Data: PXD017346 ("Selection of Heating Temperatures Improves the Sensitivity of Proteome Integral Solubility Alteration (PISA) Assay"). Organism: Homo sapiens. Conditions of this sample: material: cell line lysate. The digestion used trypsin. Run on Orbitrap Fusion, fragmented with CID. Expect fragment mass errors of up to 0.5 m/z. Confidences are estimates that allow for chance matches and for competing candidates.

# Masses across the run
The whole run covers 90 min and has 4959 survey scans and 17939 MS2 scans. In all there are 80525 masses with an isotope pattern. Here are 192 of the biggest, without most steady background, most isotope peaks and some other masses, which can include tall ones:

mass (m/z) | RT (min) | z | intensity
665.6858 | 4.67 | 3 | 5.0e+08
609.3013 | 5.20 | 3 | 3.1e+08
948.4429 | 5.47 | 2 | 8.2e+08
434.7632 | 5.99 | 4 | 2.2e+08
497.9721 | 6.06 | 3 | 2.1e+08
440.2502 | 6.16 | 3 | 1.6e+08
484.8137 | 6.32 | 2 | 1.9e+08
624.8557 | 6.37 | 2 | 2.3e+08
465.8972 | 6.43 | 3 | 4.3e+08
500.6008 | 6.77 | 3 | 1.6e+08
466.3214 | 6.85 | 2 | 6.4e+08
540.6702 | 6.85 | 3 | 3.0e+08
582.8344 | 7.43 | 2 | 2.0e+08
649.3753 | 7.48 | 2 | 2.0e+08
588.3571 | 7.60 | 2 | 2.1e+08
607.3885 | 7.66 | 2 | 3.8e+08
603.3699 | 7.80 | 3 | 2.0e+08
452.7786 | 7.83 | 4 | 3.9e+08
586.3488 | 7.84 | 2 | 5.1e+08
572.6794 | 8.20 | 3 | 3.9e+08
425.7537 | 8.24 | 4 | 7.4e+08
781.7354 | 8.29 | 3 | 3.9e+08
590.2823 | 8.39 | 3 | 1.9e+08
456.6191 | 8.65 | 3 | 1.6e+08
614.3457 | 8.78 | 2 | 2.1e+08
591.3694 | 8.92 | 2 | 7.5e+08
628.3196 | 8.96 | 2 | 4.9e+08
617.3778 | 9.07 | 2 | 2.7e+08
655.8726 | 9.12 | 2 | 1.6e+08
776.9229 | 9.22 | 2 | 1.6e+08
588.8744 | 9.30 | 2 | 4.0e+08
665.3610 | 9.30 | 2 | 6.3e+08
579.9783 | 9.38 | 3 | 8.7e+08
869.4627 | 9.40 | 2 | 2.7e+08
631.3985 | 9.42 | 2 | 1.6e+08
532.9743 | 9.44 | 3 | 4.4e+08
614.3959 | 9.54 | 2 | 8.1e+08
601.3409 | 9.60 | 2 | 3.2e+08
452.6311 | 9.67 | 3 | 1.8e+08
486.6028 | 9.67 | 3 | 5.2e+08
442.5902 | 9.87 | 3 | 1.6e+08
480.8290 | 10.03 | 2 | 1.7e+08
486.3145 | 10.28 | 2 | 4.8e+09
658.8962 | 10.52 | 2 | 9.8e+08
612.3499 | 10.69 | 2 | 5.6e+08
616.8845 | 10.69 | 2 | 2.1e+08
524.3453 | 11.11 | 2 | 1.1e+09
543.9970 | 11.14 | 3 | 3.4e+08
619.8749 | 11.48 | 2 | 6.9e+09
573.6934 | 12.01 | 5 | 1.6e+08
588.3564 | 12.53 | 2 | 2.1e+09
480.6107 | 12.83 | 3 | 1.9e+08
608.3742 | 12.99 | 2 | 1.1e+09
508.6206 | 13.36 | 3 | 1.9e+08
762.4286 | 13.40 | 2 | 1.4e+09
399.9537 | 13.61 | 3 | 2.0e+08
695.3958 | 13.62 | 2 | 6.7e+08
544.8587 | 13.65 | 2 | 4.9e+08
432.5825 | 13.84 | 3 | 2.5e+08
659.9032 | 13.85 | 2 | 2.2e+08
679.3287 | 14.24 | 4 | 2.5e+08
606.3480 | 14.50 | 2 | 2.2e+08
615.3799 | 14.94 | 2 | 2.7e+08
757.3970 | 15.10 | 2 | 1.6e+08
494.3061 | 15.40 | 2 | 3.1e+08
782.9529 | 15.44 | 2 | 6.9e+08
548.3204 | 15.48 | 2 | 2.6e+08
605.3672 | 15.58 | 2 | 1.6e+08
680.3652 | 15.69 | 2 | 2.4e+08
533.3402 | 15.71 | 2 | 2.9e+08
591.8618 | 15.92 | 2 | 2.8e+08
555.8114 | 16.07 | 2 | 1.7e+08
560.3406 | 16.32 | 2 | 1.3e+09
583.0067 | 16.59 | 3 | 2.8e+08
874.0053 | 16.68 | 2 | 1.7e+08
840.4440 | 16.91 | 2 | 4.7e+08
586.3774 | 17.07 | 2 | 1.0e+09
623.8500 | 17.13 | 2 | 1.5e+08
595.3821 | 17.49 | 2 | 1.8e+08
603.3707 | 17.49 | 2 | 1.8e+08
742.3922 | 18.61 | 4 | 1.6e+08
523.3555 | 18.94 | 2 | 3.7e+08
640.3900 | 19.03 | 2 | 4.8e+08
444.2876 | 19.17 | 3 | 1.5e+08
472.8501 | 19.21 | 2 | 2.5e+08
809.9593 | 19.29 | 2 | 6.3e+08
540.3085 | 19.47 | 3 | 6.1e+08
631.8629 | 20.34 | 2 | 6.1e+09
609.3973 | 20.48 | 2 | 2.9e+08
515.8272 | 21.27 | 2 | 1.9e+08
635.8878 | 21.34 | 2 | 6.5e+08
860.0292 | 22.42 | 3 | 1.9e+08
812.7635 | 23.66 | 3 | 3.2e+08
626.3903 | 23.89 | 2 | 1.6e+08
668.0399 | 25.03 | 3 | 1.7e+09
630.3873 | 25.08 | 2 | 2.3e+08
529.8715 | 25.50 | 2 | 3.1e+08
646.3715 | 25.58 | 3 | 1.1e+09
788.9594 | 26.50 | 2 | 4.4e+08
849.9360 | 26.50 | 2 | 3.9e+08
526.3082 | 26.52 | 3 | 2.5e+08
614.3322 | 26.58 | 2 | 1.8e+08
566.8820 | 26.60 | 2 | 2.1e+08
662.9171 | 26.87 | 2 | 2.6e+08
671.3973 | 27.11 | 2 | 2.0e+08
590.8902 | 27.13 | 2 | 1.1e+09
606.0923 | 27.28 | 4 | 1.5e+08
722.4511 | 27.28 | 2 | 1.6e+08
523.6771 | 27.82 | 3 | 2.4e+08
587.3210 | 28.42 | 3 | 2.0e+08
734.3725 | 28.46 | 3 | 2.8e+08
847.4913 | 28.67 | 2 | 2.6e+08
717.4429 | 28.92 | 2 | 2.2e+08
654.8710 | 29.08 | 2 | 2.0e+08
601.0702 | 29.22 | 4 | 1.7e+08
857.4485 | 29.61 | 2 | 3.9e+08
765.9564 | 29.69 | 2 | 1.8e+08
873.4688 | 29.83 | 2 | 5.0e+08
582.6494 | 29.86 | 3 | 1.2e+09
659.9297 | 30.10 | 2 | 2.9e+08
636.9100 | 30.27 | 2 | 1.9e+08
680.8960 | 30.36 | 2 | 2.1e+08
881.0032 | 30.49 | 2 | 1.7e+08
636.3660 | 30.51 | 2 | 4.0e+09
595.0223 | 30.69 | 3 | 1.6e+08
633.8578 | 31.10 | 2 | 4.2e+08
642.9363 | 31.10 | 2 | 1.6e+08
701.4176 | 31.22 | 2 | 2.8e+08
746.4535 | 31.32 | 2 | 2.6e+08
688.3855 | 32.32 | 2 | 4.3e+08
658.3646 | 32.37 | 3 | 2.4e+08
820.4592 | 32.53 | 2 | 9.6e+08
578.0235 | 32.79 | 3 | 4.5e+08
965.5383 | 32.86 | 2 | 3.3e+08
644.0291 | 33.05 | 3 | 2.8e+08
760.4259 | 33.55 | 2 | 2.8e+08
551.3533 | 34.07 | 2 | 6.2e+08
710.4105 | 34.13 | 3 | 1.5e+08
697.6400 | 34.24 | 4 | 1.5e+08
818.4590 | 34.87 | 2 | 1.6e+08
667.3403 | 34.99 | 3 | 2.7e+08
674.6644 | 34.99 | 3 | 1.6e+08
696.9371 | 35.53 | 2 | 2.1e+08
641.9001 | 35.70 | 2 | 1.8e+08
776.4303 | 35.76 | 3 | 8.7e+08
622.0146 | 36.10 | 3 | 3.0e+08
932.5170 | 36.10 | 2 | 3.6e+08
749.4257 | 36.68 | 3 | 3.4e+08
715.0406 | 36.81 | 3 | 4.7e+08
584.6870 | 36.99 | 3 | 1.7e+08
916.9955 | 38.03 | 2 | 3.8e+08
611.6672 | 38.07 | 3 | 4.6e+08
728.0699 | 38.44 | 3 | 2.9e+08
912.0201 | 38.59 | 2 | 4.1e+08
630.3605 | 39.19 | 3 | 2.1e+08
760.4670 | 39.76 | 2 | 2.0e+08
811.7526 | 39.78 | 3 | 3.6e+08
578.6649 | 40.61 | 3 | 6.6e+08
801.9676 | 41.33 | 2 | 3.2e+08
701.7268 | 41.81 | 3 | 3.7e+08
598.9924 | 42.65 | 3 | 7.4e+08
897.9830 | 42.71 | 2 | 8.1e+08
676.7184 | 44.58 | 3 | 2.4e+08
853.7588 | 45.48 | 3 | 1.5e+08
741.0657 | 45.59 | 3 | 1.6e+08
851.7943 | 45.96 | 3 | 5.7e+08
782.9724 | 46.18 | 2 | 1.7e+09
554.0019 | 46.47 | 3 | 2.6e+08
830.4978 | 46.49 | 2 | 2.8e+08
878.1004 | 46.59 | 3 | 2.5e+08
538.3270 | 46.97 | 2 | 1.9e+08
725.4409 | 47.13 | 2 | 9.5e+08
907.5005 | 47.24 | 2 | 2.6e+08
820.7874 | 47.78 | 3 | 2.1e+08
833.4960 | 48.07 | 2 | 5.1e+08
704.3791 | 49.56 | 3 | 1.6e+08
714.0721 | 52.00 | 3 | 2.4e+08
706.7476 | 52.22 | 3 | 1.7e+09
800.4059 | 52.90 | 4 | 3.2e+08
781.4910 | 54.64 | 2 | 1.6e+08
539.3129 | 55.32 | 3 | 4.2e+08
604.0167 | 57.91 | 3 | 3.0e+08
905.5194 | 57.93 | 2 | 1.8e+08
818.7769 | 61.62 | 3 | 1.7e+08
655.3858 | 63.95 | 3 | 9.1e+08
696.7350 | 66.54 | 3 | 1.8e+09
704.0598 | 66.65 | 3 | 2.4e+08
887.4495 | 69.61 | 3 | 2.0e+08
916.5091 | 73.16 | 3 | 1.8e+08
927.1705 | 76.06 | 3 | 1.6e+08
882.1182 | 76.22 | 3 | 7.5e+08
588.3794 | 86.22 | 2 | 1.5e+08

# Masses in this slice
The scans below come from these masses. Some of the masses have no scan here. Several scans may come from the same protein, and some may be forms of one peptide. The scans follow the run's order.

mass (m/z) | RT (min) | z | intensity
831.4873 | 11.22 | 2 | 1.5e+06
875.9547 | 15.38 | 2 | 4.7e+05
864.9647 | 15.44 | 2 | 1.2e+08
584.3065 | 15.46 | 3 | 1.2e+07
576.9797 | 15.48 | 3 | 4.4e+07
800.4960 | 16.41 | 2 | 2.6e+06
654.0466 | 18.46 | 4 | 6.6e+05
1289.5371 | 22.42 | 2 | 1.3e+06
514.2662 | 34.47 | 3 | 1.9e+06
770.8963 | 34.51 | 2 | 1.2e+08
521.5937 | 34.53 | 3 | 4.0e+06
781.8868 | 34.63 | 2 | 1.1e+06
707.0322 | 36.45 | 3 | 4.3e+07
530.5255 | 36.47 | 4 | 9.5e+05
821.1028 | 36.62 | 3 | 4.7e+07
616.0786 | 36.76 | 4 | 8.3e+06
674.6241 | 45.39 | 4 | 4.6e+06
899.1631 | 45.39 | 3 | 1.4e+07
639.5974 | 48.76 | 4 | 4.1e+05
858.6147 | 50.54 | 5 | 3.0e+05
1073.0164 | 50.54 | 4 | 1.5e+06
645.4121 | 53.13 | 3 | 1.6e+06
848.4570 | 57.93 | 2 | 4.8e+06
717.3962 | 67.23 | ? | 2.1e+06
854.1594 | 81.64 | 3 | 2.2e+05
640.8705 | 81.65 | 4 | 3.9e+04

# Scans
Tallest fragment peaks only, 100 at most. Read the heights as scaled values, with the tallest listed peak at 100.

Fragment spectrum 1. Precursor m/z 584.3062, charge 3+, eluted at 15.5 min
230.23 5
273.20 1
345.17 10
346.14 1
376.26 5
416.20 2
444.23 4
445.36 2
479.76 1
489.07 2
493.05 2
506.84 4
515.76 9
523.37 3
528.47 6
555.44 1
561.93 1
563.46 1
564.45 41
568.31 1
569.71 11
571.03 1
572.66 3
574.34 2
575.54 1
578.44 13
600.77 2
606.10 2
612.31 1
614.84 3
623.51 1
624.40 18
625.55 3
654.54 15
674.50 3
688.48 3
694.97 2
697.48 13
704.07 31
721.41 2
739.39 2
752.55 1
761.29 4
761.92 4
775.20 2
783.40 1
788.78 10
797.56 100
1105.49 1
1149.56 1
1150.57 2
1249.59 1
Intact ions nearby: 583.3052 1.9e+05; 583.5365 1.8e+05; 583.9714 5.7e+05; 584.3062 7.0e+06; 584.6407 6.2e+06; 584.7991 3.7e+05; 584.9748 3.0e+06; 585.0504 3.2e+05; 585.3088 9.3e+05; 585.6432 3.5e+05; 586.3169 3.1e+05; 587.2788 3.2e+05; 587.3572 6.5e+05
Sequences that fit:
- [+229.1629]-DVPAYSQDTFK[+229.1629] plus a sodium ion in place of a proton (+21.982 Da), site not determined, fairly confident
From: Dolichyl-diphosphooligosaccharide--protein glycosyltransferase subunit 1 (RPN1, P04843)
Fragment assignments: 345.17 -> b1, 376.26 -> y1, 444.23 -> b2, 489.07 -> y6^2, 523.37 -> y2, 564.45 -> b8^2, 578.44 -> parent-H2O^3, 612.31 -> b4, 614.84 -> b9^2, 624.40 -> y3, 625.55 -> y3 iso1, 654.54 -> y9^2, 688.48 -> b10^2, 704.07 -> y10^2, 761.29 -> y4

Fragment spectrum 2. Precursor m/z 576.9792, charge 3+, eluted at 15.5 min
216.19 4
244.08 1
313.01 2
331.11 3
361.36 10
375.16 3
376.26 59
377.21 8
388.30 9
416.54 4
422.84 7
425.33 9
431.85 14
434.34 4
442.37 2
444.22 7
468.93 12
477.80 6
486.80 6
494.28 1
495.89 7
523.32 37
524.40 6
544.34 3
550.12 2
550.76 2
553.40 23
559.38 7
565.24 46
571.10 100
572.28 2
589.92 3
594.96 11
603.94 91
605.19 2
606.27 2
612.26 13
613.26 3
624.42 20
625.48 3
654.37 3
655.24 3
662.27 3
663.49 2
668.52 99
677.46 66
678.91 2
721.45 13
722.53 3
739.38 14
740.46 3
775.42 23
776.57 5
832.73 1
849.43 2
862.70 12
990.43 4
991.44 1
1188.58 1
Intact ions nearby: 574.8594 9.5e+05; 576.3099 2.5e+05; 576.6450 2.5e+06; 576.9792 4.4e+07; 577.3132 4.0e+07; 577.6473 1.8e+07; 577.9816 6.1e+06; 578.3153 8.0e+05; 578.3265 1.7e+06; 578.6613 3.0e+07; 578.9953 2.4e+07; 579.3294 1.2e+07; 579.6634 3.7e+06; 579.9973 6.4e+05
Relative to scan 1, the neutral mass is about 21.98 Da lighter. Shared peaks include scan 1's b2, b4, y1, y2 and y3. Moved by the same mass, divided by the ion's charge: that scan's b8^2 to 553.40, b9^2 to 603.94, b10^2 to 677.46, y4 to 739.38, y6^2 to 477.80.
Sequences that fit:
- [+229.1629]-DVPAYSQDTFK[+229.1629], confident
From: Dolichyl-diphosphooligosaccharide--protein glycosyltransferase subunit 1 (RPN1, P04843)
Fragment assignments: 376.26 -> y1, 377.21 -> y1 iso1, 388.30 -> b5^2, 422.84 -> b6-H2O^2, 425.33 -> y5-H2O^2, 431.85 -> b6^2, 434.34 -> y5^2, 444.22 -> b2, 468.93 -> y6-H2O^2, 477.80 -> y6^2, 486.80 -> b7-H2O^2, 495.89 -> b7^2, 523.32 -> y2, 524.40 -> y2 iso1, 544.34 -> b8-H2O^2, 553.40 -> b8^2, 559.38 -> y7^2, 571.10 -> parent-H2O^3, 594.96 -> y8^2 or b9-H2O^2, 603.94 -> b9^2, 612.26 -> b4, 613.26 -> b4 iso1, 624.42 -> y3, 625.48 -> y3 iso1, 668.52 -> b10-H2O^2, 677.46 -> b10^2, 721.45 -> y4-H2O, 722.53 -> y4-H2O iso1, 739.38 -> y4, 740.46 -> y4 iso1, 775.42 -> b5, 776.57 -> b5 iso1, 990.43 -> b7, 991.44 -> b7 iso1

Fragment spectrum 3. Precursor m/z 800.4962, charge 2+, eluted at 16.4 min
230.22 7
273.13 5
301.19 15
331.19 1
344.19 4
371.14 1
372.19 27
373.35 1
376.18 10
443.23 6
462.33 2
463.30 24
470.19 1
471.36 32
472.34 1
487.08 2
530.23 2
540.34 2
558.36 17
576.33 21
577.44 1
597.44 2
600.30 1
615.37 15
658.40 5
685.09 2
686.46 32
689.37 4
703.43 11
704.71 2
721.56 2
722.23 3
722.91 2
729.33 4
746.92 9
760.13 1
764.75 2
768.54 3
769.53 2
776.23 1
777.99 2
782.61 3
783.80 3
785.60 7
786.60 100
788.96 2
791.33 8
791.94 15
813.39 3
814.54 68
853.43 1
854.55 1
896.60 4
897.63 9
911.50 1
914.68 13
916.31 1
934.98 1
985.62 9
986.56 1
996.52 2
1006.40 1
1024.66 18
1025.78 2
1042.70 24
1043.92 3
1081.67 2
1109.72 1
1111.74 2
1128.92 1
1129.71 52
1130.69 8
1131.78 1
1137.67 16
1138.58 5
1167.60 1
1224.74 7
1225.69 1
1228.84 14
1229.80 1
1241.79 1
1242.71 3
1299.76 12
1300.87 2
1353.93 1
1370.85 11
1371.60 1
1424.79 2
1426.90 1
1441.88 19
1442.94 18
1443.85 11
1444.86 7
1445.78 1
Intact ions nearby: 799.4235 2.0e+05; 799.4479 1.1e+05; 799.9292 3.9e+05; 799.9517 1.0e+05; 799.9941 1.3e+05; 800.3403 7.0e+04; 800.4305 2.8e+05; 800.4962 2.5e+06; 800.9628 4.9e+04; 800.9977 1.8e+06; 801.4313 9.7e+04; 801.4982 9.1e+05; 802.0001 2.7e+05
Sequences that fit:
- [+229.1629]-AAVSGAQPILSK[+229.1629], confident
From: Perilipin-3 (PLIN3, O60664)
Fragment assignments: 273.13 -> a1, 301.19 -> b1, 344.19 -> a2, 372.19 -> b2, 373.35 -> b2 iso1, 376.18 -> y1, 443.23 -> a3, 463.30 -> y2, 471.36 -> b3, 472.34 -> b3 iso1, 558.36 -> b4, 576.33 -> y3, 577.44 -> y3 iso1, 597.44 -> b5-H2O, 615.37 -> b5, 658.40 -> a6, 686.46 -> b6, 689.37 -> y4, 768.54 -> y5-H2O, 786.60 -> y5, 814.54 -> b7, 896.60 -> y6-H2O, 897.63 -> y6-NH3, 914.68 -> y6, 985.62 -> y7, 986.56 -> y7 iso1, 1024.66 -> b9, 1025.78 -> b9 iso1, 1042.70 -> y8, 1129.71 -> y9, 1130.69 -> y9 iso1, 1137.67 -> b10, 1138.58 -> b10 iso1, 1224.74 -> b11, 1225.69 -> b11 iso1, 1228.84 -> y10, 1229.80 -> y10 iso1, 1299.76 -> y11, 1300.87 -> y11 iso1

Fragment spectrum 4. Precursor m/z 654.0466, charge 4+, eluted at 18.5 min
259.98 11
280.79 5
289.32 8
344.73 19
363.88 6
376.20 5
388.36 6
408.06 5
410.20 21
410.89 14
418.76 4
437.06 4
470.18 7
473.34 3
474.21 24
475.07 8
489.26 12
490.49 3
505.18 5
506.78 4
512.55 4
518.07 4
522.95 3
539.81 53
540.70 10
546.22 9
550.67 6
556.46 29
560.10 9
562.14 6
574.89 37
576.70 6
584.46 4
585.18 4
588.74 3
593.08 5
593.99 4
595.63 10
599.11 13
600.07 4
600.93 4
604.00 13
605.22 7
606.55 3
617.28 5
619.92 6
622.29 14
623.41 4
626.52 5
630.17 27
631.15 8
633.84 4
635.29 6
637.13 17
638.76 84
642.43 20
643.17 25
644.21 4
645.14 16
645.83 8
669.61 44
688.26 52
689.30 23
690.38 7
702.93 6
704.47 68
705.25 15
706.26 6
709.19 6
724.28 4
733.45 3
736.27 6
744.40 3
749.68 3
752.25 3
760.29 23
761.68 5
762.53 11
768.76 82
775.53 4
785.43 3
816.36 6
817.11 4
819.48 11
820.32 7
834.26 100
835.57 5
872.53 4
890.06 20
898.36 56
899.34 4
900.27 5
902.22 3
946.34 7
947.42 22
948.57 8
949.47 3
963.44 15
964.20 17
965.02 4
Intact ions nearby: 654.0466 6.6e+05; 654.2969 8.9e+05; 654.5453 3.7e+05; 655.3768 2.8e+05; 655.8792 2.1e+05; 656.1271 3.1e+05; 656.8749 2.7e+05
Sequences that fit:
- [+229.1629]-MQAQMQMQMQGGDGDGGALGHHV, confident
From: Septin-2 (SEPTIN2, Q15019)
Fragment assignments: 489.26 -> b2, 539.81 -> b7^2, 546.22 -> y12^2, 556.46 -> y17^3, 574.89 -> y13^2, 599.11 -> y18^3, 638.76 -> y14^2, 688.26 -> b4, 689.30 -> b4 iso1, 704.47 -> y15^2, 768.76 -> y16^2, 819.48 -> b5, 820.32 -> b5 iso1, 834.26 -> y17^2, 898.36 -> y18^2, 947.42 -> b6, 948.57 -> b6 iso1, 963.44 -> y19^2

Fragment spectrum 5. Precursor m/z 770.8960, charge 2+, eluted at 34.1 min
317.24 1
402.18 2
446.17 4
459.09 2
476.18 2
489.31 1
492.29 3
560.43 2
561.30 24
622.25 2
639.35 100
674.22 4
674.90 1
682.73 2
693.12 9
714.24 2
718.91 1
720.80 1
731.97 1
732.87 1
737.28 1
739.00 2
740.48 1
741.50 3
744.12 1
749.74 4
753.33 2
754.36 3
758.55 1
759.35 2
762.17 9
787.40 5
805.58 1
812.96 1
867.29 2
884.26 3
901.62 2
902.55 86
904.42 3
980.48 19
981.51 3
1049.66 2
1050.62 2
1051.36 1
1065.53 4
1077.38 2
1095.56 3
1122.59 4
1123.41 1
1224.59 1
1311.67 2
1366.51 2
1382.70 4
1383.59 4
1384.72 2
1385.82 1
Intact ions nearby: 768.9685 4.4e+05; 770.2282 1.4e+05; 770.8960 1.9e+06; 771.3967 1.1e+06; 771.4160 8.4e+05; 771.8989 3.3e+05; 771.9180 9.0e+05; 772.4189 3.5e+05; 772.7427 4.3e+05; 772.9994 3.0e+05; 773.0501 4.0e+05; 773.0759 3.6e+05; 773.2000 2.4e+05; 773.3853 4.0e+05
Sequences that fit:
- [+229.1629]-SEDLLDYGPFR, confident
From: Dolichyl-diphosphooligosaccharide--protein glycosyltransferase subunit 1 (RPN1, P04843)
Fragment assignments: 446.17 -> b2, 561.30 -> b3, 622.25 -> y5-NH3, 639.35 -> y5, 674.22 -> b4, 754.36 -> y6, 762.17 -> parent-H2O^2, 787.40 -> b5, 902.55 -> b6, 980.48 -> y8, 981.51 -> y8 iso1, 1065.53 -> b7, 1095.56 -> y9, 1122.59 -> b8, 1123.41 -> b8 iso1

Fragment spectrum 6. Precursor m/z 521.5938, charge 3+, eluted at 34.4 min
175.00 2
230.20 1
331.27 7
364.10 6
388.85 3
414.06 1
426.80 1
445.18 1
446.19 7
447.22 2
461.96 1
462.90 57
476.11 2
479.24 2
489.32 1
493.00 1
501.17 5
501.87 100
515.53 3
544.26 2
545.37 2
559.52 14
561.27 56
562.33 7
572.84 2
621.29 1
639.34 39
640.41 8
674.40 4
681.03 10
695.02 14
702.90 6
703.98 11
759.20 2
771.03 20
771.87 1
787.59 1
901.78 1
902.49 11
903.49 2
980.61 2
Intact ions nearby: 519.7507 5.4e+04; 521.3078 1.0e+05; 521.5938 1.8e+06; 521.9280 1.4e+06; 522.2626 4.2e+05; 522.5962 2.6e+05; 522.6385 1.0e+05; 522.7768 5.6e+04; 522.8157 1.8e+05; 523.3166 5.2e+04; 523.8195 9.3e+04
Against scan 5, the neutral mass is about 21.98 Da heavier. Shared peaks include scan 5's b2, b3, b4 and y5.
Sequences that fit:
- [+229.1629]-SEDLLDYGPFR plus a sodium ion in place of a proton (+21.982 Da), site not determined, fairly confident
From: Dolichyl-diphosphooligosaccharide--protein glycosyltransferase subunit 1 (RPN1, P04843)
Fragment assignments: 175.00 -> y1, 388.85 -> y6^2, 446.19 -> b2, 447.22 -> b2 iso1, 462.90 -> b6^2, 476.11 -> y4, 501.87 -> y8^2, 515.53 -> parent-H2O^3, 559.52 -> y9^2, 561.27 -> b3, 562.33 -> b3 iso1, 639.34 -> y5, 640.41 -> y5 iso1, 674.40 -> b4, 695.02 -> b10^2, 759.20 -> y6-NH3

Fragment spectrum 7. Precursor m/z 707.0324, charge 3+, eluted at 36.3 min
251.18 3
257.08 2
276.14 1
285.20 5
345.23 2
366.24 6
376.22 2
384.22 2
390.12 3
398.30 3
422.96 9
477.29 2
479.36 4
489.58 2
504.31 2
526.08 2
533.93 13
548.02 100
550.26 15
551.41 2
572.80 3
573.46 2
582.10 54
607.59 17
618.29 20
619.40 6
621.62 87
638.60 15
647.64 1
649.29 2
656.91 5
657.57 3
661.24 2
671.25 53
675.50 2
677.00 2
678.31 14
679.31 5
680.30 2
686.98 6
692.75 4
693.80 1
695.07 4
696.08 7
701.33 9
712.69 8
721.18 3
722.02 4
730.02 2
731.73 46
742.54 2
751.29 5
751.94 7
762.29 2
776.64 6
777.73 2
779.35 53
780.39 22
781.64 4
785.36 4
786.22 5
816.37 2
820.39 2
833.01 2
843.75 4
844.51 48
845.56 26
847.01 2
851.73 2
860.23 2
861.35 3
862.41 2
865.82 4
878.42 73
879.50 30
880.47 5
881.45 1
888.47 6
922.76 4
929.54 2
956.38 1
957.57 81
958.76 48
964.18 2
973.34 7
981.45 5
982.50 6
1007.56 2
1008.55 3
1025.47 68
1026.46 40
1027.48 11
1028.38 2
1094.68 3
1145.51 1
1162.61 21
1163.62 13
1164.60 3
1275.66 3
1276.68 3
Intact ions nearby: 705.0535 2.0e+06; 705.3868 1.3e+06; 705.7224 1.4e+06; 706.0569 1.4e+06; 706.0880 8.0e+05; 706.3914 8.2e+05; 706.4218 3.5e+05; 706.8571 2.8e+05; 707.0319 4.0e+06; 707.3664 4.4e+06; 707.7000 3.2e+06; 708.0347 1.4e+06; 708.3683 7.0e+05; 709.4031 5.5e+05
Sequences that fit:
- [+229.1629]-DGSELILHFVTQC[+57.0215]NTR, confident
From: Ubiquinone biosynthesis protein COQ9, mitochondrial (COQ9, O75208)
Fragment assignments: 422.96 -> b6^2, 548.02 -> b8^2, 550.26 -> y4, 551.41 -> y4 iso1, 582.10 -> y9^2, 618.29 -> b4, 619.40 -> b4 iso1, 621.62 -> b9^2, 638.60 -> y10^2, 661.24 -> y5-NH3, 671.25 -> b10^2, 678.31 -> y5, 679.31 -> y5 iso1, 695.07 -> y11^2, 701.33 -> parent-H2O^3, 712.69 -> b11-H2O^2, 762.29 -> y6-NH3, 779.35 -> y6, 780.39 -> y6 iso1, 785.36 -> b12^2, 844.51 -> b6, 845.56 -> b6 iso1, 861.35 -> y7-NH3, 862.41 -> y7-NH3 iso1, 878.42 -> y7, 879.50 -> y7 iso1, 957.57 -> b7, 958.76 -> b7 iso1, 1025.47 -> y8, 1026.46 -> y8 iso1, 1094.68 -> b8, 1162.61 -> y9, 1163.62 -> y9 iso1, 1275.66 -> y10, 1276.68 -> y10 iso1

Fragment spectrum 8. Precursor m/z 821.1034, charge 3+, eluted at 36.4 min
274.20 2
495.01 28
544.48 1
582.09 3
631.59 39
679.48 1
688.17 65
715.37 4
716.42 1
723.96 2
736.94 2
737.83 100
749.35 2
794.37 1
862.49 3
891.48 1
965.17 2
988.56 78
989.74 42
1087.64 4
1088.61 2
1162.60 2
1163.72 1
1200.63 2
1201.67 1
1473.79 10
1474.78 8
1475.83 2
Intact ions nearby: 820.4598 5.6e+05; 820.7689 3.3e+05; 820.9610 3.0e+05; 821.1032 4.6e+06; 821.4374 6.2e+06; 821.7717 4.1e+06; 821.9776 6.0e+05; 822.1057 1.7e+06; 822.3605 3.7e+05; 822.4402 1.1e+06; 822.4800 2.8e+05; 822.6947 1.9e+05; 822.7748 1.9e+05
Sequences that fit:
- [+229.1629]-GEVAYIDGQVLVPPGYGQDVR, confident
From: Multifunctional protein CAD (CAD, P27708)
Fragment assignments: 274.20 -> y2, 495.01 -> y9^2, 631.59 -> b10^2, 688.17 -> b11^2, 737.83 -> b12^2, 749.35 -> b5, 794.37 -> y7, 862.49 -> b6, 891.48 -> y8, 965.17 -> y18-H2O^2, 988.56 -> y9, 989.74 -> y9 iso1, 1087.64 -> y10, 1162.60 -> b9, 1163.72 -> b9 iso1, 1200.63 -> y11, 1201.67 -> y11 iso1, 1473.79 -> b12, 1474.78 -> b12 iso1

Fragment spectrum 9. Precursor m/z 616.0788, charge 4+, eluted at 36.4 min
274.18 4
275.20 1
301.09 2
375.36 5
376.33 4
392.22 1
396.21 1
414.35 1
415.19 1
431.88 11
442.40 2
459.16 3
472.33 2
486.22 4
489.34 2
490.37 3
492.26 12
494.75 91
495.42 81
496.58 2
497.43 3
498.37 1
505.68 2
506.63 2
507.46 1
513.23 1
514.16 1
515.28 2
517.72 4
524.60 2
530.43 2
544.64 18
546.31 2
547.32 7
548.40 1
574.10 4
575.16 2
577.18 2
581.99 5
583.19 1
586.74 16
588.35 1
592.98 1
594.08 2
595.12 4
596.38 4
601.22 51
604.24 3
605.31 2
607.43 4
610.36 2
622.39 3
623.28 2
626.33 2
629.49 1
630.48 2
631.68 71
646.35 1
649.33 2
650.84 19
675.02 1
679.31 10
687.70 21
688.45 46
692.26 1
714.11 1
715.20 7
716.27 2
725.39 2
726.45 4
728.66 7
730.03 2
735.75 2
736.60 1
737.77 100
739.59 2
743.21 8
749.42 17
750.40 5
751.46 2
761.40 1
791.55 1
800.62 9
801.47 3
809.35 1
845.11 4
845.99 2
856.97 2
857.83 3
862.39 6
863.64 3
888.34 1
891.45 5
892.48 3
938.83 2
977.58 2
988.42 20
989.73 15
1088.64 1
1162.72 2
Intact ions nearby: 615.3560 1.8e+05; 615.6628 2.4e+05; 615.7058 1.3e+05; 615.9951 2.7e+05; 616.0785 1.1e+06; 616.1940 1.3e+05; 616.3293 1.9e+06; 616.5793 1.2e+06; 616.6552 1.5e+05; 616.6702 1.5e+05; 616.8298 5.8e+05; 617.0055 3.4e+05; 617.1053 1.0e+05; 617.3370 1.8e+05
The same neutral mass as scan 8, at another charge and at about the same time. The peaks in common include scan 8's b6, b10^2, b11^2, b12^2, y2, y8, y9 and y9^2.
Sequences that fit:
- [+229.1629]-GEVAYIDGQVLVPPGYGQDVR, confident
From: Multifunctional protein CAD (CAD, P27708)
Fragment assignments: 274.18 -> y2, 431.88 -> b6^2, 494.75 -> y9^2, 515.28 -> b3, 544.64 -> y10^2, 601.22 -> y11^2, 631.68 -> b10^2, 650.84 -> y12^2, 679.31 -> b11-H2O^2 or b11-NH3^2, 687.70 -> b11^2, 737.77 -> b12^2, 743.21 -> y14^2, 749.42 -> b5, 750.40 -> b5 iso1, 800.62 -> y15^2, 862.39 -> b6, 891.45 -> y8, 892.48 -> y8 iso1, 988.42 -> y9

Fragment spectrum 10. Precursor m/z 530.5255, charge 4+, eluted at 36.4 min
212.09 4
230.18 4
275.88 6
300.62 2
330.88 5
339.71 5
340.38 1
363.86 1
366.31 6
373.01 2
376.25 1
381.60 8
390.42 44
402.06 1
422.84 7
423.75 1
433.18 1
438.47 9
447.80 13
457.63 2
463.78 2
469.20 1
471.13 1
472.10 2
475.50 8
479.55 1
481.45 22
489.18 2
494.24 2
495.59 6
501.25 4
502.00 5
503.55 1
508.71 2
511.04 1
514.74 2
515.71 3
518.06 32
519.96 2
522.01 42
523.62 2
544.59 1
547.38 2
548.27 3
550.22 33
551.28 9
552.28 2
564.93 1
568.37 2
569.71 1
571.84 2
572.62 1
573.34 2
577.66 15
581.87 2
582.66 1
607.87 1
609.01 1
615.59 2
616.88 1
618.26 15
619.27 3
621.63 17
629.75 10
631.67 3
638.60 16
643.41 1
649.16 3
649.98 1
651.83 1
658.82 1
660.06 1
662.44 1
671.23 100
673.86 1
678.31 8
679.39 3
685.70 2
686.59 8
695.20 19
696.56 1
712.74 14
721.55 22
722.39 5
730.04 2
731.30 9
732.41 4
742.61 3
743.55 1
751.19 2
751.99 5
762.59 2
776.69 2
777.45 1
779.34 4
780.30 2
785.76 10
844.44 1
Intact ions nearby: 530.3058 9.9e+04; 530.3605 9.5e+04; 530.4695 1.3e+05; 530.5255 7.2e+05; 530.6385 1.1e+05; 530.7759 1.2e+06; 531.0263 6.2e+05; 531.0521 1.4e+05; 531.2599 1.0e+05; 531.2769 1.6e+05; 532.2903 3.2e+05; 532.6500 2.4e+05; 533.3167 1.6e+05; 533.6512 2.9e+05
The same neutral mass as scan 7, at another charge and at about the same time. Shared peaks include that scan's b9^2, b10^2, b12^2, y4, y5, y6, y10^2 and y11^2.
Sequences that fit:
- [+229.1629]-DGSELILHFVTQC[+57.0215]NTR, confident
From: Ubiquinone biosynthesis protein COQ9, mitochondrial (COQ9, O75208)
Fragment assignments: 390.42 -> y6^2 or y3, 489.18 -> b3, 550.22 -> y4, 551.28 -> y4 iso1, 618.26 -> b4, 619.27 -> b4 iso1, 621.63 -> b9^2, 629.75 -> y10-NH3^2 or y10-H2O^2, 638.60 -> y10^2, 671.23 -> b10^2, 678.31 -> y5, 679.39 -> y5 iso1, 695.20 -> y11^2, 721.55 -> b11^2, 731.30 -> b5, 732.41 -> b5 iso1, 779.34 -> y6, 780.30 -> y6 iso1, 785.76 -> b12^2

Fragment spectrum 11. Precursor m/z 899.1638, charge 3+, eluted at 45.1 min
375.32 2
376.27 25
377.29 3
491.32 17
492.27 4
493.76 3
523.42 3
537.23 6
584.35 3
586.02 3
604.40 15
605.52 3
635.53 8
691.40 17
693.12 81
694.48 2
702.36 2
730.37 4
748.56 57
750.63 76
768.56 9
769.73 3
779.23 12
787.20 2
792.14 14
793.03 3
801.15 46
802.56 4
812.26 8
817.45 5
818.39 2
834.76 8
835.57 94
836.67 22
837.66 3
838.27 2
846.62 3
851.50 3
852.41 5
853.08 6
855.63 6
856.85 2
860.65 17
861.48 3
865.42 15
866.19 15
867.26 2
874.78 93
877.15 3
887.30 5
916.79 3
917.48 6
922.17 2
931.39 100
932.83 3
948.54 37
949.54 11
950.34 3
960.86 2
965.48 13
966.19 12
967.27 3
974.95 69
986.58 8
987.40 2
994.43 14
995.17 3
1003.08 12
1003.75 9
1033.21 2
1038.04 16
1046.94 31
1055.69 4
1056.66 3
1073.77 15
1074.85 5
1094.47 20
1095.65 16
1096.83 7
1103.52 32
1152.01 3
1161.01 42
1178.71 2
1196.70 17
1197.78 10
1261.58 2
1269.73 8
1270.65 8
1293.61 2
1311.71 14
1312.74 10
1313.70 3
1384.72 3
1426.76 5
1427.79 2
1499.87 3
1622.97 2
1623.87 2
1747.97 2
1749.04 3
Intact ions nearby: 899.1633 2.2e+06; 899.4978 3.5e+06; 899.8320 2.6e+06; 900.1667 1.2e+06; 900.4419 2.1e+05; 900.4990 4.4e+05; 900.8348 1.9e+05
Sequences that fit:
- [+229.1629]-RVVALSMSPVDDTFISGSLDK[+229.1629], confident
From: WD repeat-containing protein 82 (WDR82, Q6UXN9)
Fragment assignments: 376.27 -> y1, 377.29 -> y1 iso1, 491.32 -> y2, 492.27 -> y2 iso1, 584.35 -> b3, 604.40 -> y3, 605.52 -> y3 iso1, 635.53 -> b10^2, 691.40 -> y4, 693.12 -> b11^2, 748.56 -> y5, 750.63 -> b12^2, 768.56 -> b5, 769.73 -> b5 iso1, 792.14 -> b13-H2O^2, 801.15 -> b13^2, 812.26 -> y13^2, 817.45 -> y6-H2O, 818.39 -> y6-H2O iso1, 835.57 -> y6, 836.67 -> y6 iso1, 865.42 -> b14-H2O^2, 874.78 -> b14^2, 931.39 -> b15^2, 948.54 -> y7, 949.54 -> y7 iso1, 965.48 -> b16-H2O^2, 974.95 -> b16^2, 986.58 -> b7, 987.40 -> b7 iso1, 1003.08 -> b17^2, 1038.04 -> b18-NH3^2 or b18-H2O^2, 1046.94 -> b18^2, 1055.69 -> b8-H2O, 1073.77 -> b8, 1074.85 -> b8 iso1, 1095.65 -> y8, 1096.83 -> y8 iso1, 1103.52 -> b19^2, 1161.01 -> b20^2, 1178.71 -> y9-H2O, 1196.70 -> y9, 1197.78 -> y9 iso1, 1269.73 -> b10, 1311.71 -> y10, 1312.74 -> y10 iso1, 1384.72 -> b11, 1426.76 -> y11, 1427.79 -> y11 iso1, 1499.87 -> b12, 1622.97 -> y13, 1623.87 -> y13 iso1, 1747.97 -> b14

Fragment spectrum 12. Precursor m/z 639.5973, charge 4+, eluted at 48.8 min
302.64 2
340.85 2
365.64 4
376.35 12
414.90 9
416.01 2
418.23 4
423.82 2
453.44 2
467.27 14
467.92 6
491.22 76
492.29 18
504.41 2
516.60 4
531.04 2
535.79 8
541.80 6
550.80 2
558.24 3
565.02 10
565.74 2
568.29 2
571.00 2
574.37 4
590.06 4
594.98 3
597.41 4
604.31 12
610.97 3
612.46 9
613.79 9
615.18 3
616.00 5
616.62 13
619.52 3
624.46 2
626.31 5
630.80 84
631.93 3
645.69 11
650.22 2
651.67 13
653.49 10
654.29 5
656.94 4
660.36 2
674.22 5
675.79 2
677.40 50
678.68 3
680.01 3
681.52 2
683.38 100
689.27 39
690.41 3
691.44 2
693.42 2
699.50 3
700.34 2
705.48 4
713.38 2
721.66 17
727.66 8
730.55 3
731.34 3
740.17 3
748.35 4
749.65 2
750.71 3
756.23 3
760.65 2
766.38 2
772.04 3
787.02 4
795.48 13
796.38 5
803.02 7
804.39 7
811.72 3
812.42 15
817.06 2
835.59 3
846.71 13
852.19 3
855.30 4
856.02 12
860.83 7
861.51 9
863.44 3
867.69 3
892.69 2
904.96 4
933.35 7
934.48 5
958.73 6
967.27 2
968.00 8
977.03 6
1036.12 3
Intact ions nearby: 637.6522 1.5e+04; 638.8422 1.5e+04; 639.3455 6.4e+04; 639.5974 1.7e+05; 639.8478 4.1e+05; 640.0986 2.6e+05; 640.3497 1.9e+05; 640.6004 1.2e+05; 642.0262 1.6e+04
Compared with scan 11, the neutral mass is about 140.11 Da lighter. Shared peaks include scan 11's y1, y2, y3, y6 and y13^2.
Sequences that fit:
- [+229.1629]-VVALSM[+15.9949]SPVDDTFISGSLDK[+229.1629], confident
From: WD repeat-containing protein 82 (WDR82, Q6UXN9)
Fragment assignments: 376.35 -> y1, 467.27 -> b7^2, 491.22 -> y2, 492.29 -> y2 iso1, 604.31 -> y3, 612.46 -> b4, 613.79 -> b10-H2O^2, 699.50 -> b5, 795.48 -> b13-H2O^2, 812.42 -> y13^2, 835.59 -> y6, 846.71 -> b6 or y14-H2O^2

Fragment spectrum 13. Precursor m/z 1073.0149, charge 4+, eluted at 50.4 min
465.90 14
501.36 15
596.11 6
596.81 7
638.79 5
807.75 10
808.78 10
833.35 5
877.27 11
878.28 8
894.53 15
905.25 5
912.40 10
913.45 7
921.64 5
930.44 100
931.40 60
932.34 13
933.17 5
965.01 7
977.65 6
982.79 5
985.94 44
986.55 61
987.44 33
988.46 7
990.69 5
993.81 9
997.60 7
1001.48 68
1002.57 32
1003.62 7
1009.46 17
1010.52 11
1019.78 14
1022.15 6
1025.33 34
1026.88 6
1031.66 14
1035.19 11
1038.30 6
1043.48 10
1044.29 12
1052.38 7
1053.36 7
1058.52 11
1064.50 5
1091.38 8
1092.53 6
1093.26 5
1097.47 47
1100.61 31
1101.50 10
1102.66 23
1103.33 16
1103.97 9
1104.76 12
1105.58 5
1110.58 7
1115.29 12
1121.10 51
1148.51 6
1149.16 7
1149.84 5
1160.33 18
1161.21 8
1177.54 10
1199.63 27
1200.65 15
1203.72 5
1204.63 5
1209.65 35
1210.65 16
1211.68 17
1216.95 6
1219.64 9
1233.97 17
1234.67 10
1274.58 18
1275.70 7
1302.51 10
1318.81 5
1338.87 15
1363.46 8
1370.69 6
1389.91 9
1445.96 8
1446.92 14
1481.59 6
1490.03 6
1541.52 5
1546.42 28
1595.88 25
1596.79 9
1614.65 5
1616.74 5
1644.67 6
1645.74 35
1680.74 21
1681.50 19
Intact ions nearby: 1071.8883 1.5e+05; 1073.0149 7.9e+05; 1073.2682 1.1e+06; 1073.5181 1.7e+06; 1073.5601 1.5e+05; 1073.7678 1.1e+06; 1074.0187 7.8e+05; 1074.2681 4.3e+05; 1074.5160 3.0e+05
Sequences that fit:
- [+229.1629]-DAYGNC[+57.0215]VTVC[+57.0215]NMENLDPLGIHTGESIVVAPSQTLNDR, fairly confident
From: Multifunctional protein CAD (CAD, P27708)
Fragment assignments: 465.90 -> y8^2, 501.36 -> y9^2, 833.35 -> y7, 912.40 -> y8-H2O or y17^2, 930.44 -> y8, 931.40 -> y8 iso1, 985.94 -> b15^2, 997.60 -> y19^2, 1001.48 -> y9, 1002.57 -> y9 iso1, 1009.46 -> b7, 1010.52 -> b7 iso1, 1043.48 -> b16^2, 1100.61 -> y10, 1101.50 -> y10 iso1, 1102.66 -> y21^2, 1110.58 -> b8, 1148.51 -> b18^2, 1160.33 -> y22^2, 1199.63 -> y11, 1200.65 -> y11 iso1, 1209.65 -> b9, 1210.65 -> b9 iso1, 1302.51 -> b21^2, 1445.96 -> b24^2, 1614.65 -> b12

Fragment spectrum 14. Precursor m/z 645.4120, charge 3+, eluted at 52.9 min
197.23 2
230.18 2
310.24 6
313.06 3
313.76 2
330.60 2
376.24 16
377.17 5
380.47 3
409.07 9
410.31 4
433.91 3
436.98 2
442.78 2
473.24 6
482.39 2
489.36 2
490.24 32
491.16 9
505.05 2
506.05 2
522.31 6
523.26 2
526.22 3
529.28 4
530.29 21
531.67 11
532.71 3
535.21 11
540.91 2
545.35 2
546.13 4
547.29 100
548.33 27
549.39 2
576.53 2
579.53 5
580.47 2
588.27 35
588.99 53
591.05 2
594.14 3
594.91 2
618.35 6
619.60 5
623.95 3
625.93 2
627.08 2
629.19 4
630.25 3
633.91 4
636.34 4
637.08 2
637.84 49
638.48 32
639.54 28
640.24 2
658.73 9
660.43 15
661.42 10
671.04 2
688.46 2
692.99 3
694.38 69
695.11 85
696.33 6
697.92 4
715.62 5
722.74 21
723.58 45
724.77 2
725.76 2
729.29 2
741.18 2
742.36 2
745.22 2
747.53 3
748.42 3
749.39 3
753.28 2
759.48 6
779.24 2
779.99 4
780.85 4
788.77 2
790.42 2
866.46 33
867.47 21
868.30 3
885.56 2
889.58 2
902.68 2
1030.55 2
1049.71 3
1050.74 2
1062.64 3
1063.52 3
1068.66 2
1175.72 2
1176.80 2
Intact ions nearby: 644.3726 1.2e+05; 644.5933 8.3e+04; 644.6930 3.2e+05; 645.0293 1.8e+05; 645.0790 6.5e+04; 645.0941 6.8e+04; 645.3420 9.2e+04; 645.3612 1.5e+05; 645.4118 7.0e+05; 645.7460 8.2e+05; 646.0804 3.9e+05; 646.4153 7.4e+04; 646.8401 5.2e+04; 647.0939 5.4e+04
Sequences that fit:
- [+229.1629]-PQLQGIPVLVLGNK[+229.1629], confident
From: ADP-ribosylation factor-like protein 8B (ARL8B, Q9NVJ2) (or a close relative)
Fragment assignments: 376.24 -> y1, 377.17 -> y1 iso1, 490.24 -> y2, 491.16 -> y2 iso1, 529.28 -> y3-H2O, 530.29 -> y3-NH3, 531.67 -> b8^2, 535.21 -> y8^2, 547.29 -> y3, 548.33 -> y3 iso1, 588.27 -> b9^2, 637.84 -> b10^2, 660.43 -> y4, 694.38 -> b11^2, 722.74 -> b12^2, 759.48 -> y5, 779.99 -> b13^2, 866.46 -> b6, 867.47 -> b6 iso1, 1062.64 -> b8, 1063.52 -> b8 iso1, 1068.66 -> y8, 1175.72 -> b9

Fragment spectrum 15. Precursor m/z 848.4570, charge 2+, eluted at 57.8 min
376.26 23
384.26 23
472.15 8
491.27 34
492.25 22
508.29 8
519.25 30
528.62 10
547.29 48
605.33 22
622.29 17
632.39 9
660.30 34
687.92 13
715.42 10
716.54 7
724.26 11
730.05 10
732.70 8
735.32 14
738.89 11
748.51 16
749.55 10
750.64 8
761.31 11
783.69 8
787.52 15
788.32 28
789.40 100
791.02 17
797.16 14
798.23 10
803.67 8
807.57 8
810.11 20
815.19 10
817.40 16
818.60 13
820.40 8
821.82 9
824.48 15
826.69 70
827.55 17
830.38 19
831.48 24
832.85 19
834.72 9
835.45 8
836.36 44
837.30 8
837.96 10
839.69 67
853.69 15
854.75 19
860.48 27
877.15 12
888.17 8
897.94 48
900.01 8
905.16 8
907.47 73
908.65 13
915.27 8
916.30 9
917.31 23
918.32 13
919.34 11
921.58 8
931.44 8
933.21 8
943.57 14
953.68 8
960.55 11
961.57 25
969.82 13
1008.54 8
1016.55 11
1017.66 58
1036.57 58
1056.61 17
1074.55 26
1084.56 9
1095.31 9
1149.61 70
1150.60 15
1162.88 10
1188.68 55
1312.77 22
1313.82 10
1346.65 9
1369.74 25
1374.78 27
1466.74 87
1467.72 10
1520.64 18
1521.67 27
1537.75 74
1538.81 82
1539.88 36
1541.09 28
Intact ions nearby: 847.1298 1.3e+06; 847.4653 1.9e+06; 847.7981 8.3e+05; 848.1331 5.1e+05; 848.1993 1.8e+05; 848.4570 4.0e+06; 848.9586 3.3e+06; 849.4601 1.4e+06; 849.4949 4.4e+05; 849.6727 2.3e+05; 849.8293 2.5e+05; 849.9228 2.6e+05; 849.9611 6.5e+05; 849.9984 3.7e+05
Sequences that fit:
- [+229.1629]-PGYLEATLNWFR, confident
From: Inorganic pyrophosphatase 2, mitochondrial (PPA2, Q9H2U2)
Fragment assignments: 384.26 -> b2, 491.27 -> y3-NH3, 508.29 -> y3, 519.25 -> a3 or y8^2, 547.29 -> b3, 622.29 -> y4, 632.39 -> a4, 660.30 -> b4, 735.32 -> y5, 789.40 -> b5, 836.36 -> y6, 837.30 -> y6 iso1, 839.69 -> parent-H2O^2, 860.48 -> b6, 907.47 -> y7, 908.65 -> y7 iso1, 943.57 -> b7-H2O, 961.57 -> b7, 1036.57 -> y8, 1056.61 -> b8-H2O, 1074.55 -> b8, 1149.61 -> y9, 1150.60 -> y9 iso1, 1188.68 -> b9, 1312.77 -> y10, 1313.82 -> y10 iso1, 1369.74 -> y11, 1374.78 -> b10

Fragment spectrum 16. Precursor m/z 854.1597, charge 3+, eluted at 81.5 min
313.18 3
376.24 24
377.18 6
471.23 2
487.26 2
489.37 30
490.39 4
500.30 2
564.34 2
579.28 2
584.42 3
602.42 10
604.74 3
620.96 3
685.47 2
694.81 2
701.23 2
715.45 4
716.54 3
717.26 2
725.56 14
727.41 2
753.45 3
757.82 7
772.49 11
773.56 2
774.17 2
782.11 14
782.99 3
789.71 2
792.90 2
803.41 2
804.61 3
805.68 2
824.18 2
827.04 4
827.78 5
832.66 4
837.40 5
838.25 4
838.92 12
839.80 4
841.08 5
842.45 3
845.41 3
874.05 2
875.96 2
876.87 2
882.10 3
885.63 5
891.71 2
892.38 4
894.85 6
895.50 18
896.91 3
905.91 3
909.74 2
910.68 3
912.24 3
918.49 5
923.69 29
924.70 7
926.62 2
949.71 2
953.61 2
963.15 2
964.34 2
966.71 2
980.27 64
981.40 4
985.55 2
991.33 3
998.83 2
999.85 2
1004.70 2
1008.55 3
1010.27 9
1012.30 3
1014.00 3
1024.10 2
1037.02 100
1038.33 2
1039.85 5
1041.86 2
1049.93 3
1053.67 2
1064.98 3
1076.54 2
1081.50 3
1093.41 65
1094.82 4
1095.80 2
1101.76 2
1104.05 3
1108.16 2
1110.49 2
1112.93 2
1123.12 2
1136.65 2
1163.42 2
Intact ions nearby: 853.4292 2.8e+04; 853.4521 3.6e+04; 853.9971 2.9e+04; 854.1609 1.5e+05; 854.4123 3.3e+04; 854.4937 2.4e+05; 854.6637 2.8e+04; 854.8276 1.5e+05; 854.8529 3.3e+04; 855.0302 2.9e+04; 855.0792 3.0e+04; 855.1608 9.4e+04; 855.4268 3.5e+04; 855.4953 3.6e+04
Sequences that fit:
- [+229.1629]-LNDC[+57.0215]SC[+57.0215]LASQAILLGILLK[+229.1629], fairly confident
From: Phosphorylase b kinase regulatory subunit beta (PHKB, Q93100)
Fragment assignments: 376.24 -> y1, 377.18 -> y1 iso1, 489.37 -> y2, 490.39 -> y2 iso1, 584.42 -> y3-H2O, 602.42 -> y3, 725.56 -> b11^2, 772.49 -> y5, 773.56 -> y5 iso1, 782.11 -> b12^2, 885.63 -> y6, 923.69 -> b15^2, 980.27 -> b16^2, 1037.02 -> b17^2, 1093.41 -> b18^2, 1163.42 -> b8

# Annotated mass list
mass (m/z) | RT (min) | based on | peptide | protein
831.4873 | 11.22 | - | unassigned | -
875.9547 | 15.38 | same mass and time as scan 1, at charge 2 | [+229.1629]-DVPAYSQDTFK[+229.1629] with a sodium ion in place of a proton (+21.982 Da) (unlocalised) | RPN1
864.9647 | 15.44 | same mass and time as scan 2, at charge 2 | [+229.1629]-DVPAYSQDTFK[+229.1629] | RPN1
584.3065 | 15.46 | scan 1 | [+229.1629]-DVPAYSQDTFK[+229.1629], carrying a sodium ion in place of a proton (+21.982 Da) at an undetermined site | RPN1
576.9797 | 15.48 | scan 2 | [+229.1629]-DVPAYSQDTFK[+229.1629] | RPN1
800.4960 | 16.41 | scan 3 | [+229.1629]-AAVSGAQPILSK[+229.1629] | PLIN3
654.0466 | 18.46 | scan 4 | [+229.1629]-MQAQMQMQMQGGDGDGGALGHHV | SEPTIN2
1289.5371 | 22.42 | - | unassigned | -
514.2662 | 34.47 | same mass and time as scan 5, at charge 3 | [+229.1629]-SEDLLDYGPFR | RPN1
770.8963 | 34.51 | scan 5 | [+229.1629]-SEDLLDYGPFR | RPN1
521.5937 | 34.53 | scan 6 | [+229.1629]-SEDLLDYGPFR plus a sodium ion in place of a proton (+21.982 Da), site not determined | RPN1
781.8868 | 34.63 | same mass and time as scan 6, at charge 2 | [+229.1629]-SEDLLDYGPFR and a sodium ion in place of a proton (+21.982 Da), position not fixed by the fragments | RPN1
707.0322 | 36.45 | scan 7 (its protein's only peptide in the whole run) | [+229.1629]-DGSELILHFVTQC[+57.0215]NTR | COQ9 (rests on one peptide)
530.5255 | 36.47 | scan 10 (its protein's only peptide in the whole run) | [+229.1629]-DGSELILHFVTQC[+57.0215]NTR | COQ9 (rests on one peptide)
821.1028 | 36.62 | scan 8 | [+229.1629]-GEVAYIDGQVLVPPGYGQDVR | CAD
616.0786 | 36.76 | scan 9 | [+229.1629]-GEVAYIDGQVLVPPGYGQDVR | CAD
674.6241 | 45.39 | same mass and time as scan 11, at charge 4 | [+229.1629]-RVVALSMSPVDDTFISGSLDK[+229.1629] | WDR82
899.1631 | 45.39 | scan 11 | [+229.1629]-RVVALSMSPVDDTFISGSLDK[+229.1629] | WDR82
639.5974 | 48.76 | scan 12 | [+229.1629]-VVALSM[+15.9949]SPVDDTFISGSLDK[+229.1629] | WDR82
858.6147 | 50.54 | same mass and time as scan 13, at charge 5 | [+229.1629]-DAYGNC[+57.0215]VTVC[+57.0215]NMENLDPLGIHTGESIVVAPSQTLNDR | CAD
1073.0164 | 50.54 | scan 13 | [+229.1629]-DAYGNC[+57.0215]VTVC[+57.0215]NMENLDPLGIHTGESIVVAPSQTLNDR | CAD
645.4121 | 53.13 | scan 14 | [+229.1629]-PQLQGIPVLVLGNK[+229.1629] | ARL8B (or a close relative)
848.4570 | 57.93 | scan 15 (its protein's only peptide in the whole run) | [+229.1629]-PGYLEATLNWFR | PPA2 (rests on one peptide)
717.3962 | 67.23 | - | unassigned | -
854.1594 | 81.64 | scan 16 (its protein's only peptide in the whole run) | [+229.1629]-LNDC[+57.0215]SC[+57.0215]LASQAILLGILLK[+229.1629] | PHKB (rests on one peptide)
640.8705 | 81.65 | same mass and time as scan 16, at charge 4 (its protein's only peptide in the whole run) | [+229.1629]-LNDC[+57.0215]SC[+57.0215]LASQAILLGILLK[+229.1629] | PHKB (rests on one peptide)

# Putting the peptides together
- Scans 1, 2, 5 and 6: 2 peptides of Dolichyl-diphosphooligosaccharide--protein glycosyltransferase subunit 1 (RPN1, P04843). These scans cover residues 194-215 of its 607 residues.
- Scans 8, 9 and 13: 2 peptides of Multifunctional protein CAD (CAD, P27708). These scans cover residues 607-643 and 1790-1810 of its 2225 residues.
- Scans 11 and 12: 2 peptides of WD repeat-containing protein 82 (WDR82, Q6UXN9). These scans cover residues 109-129 of its 313 residues.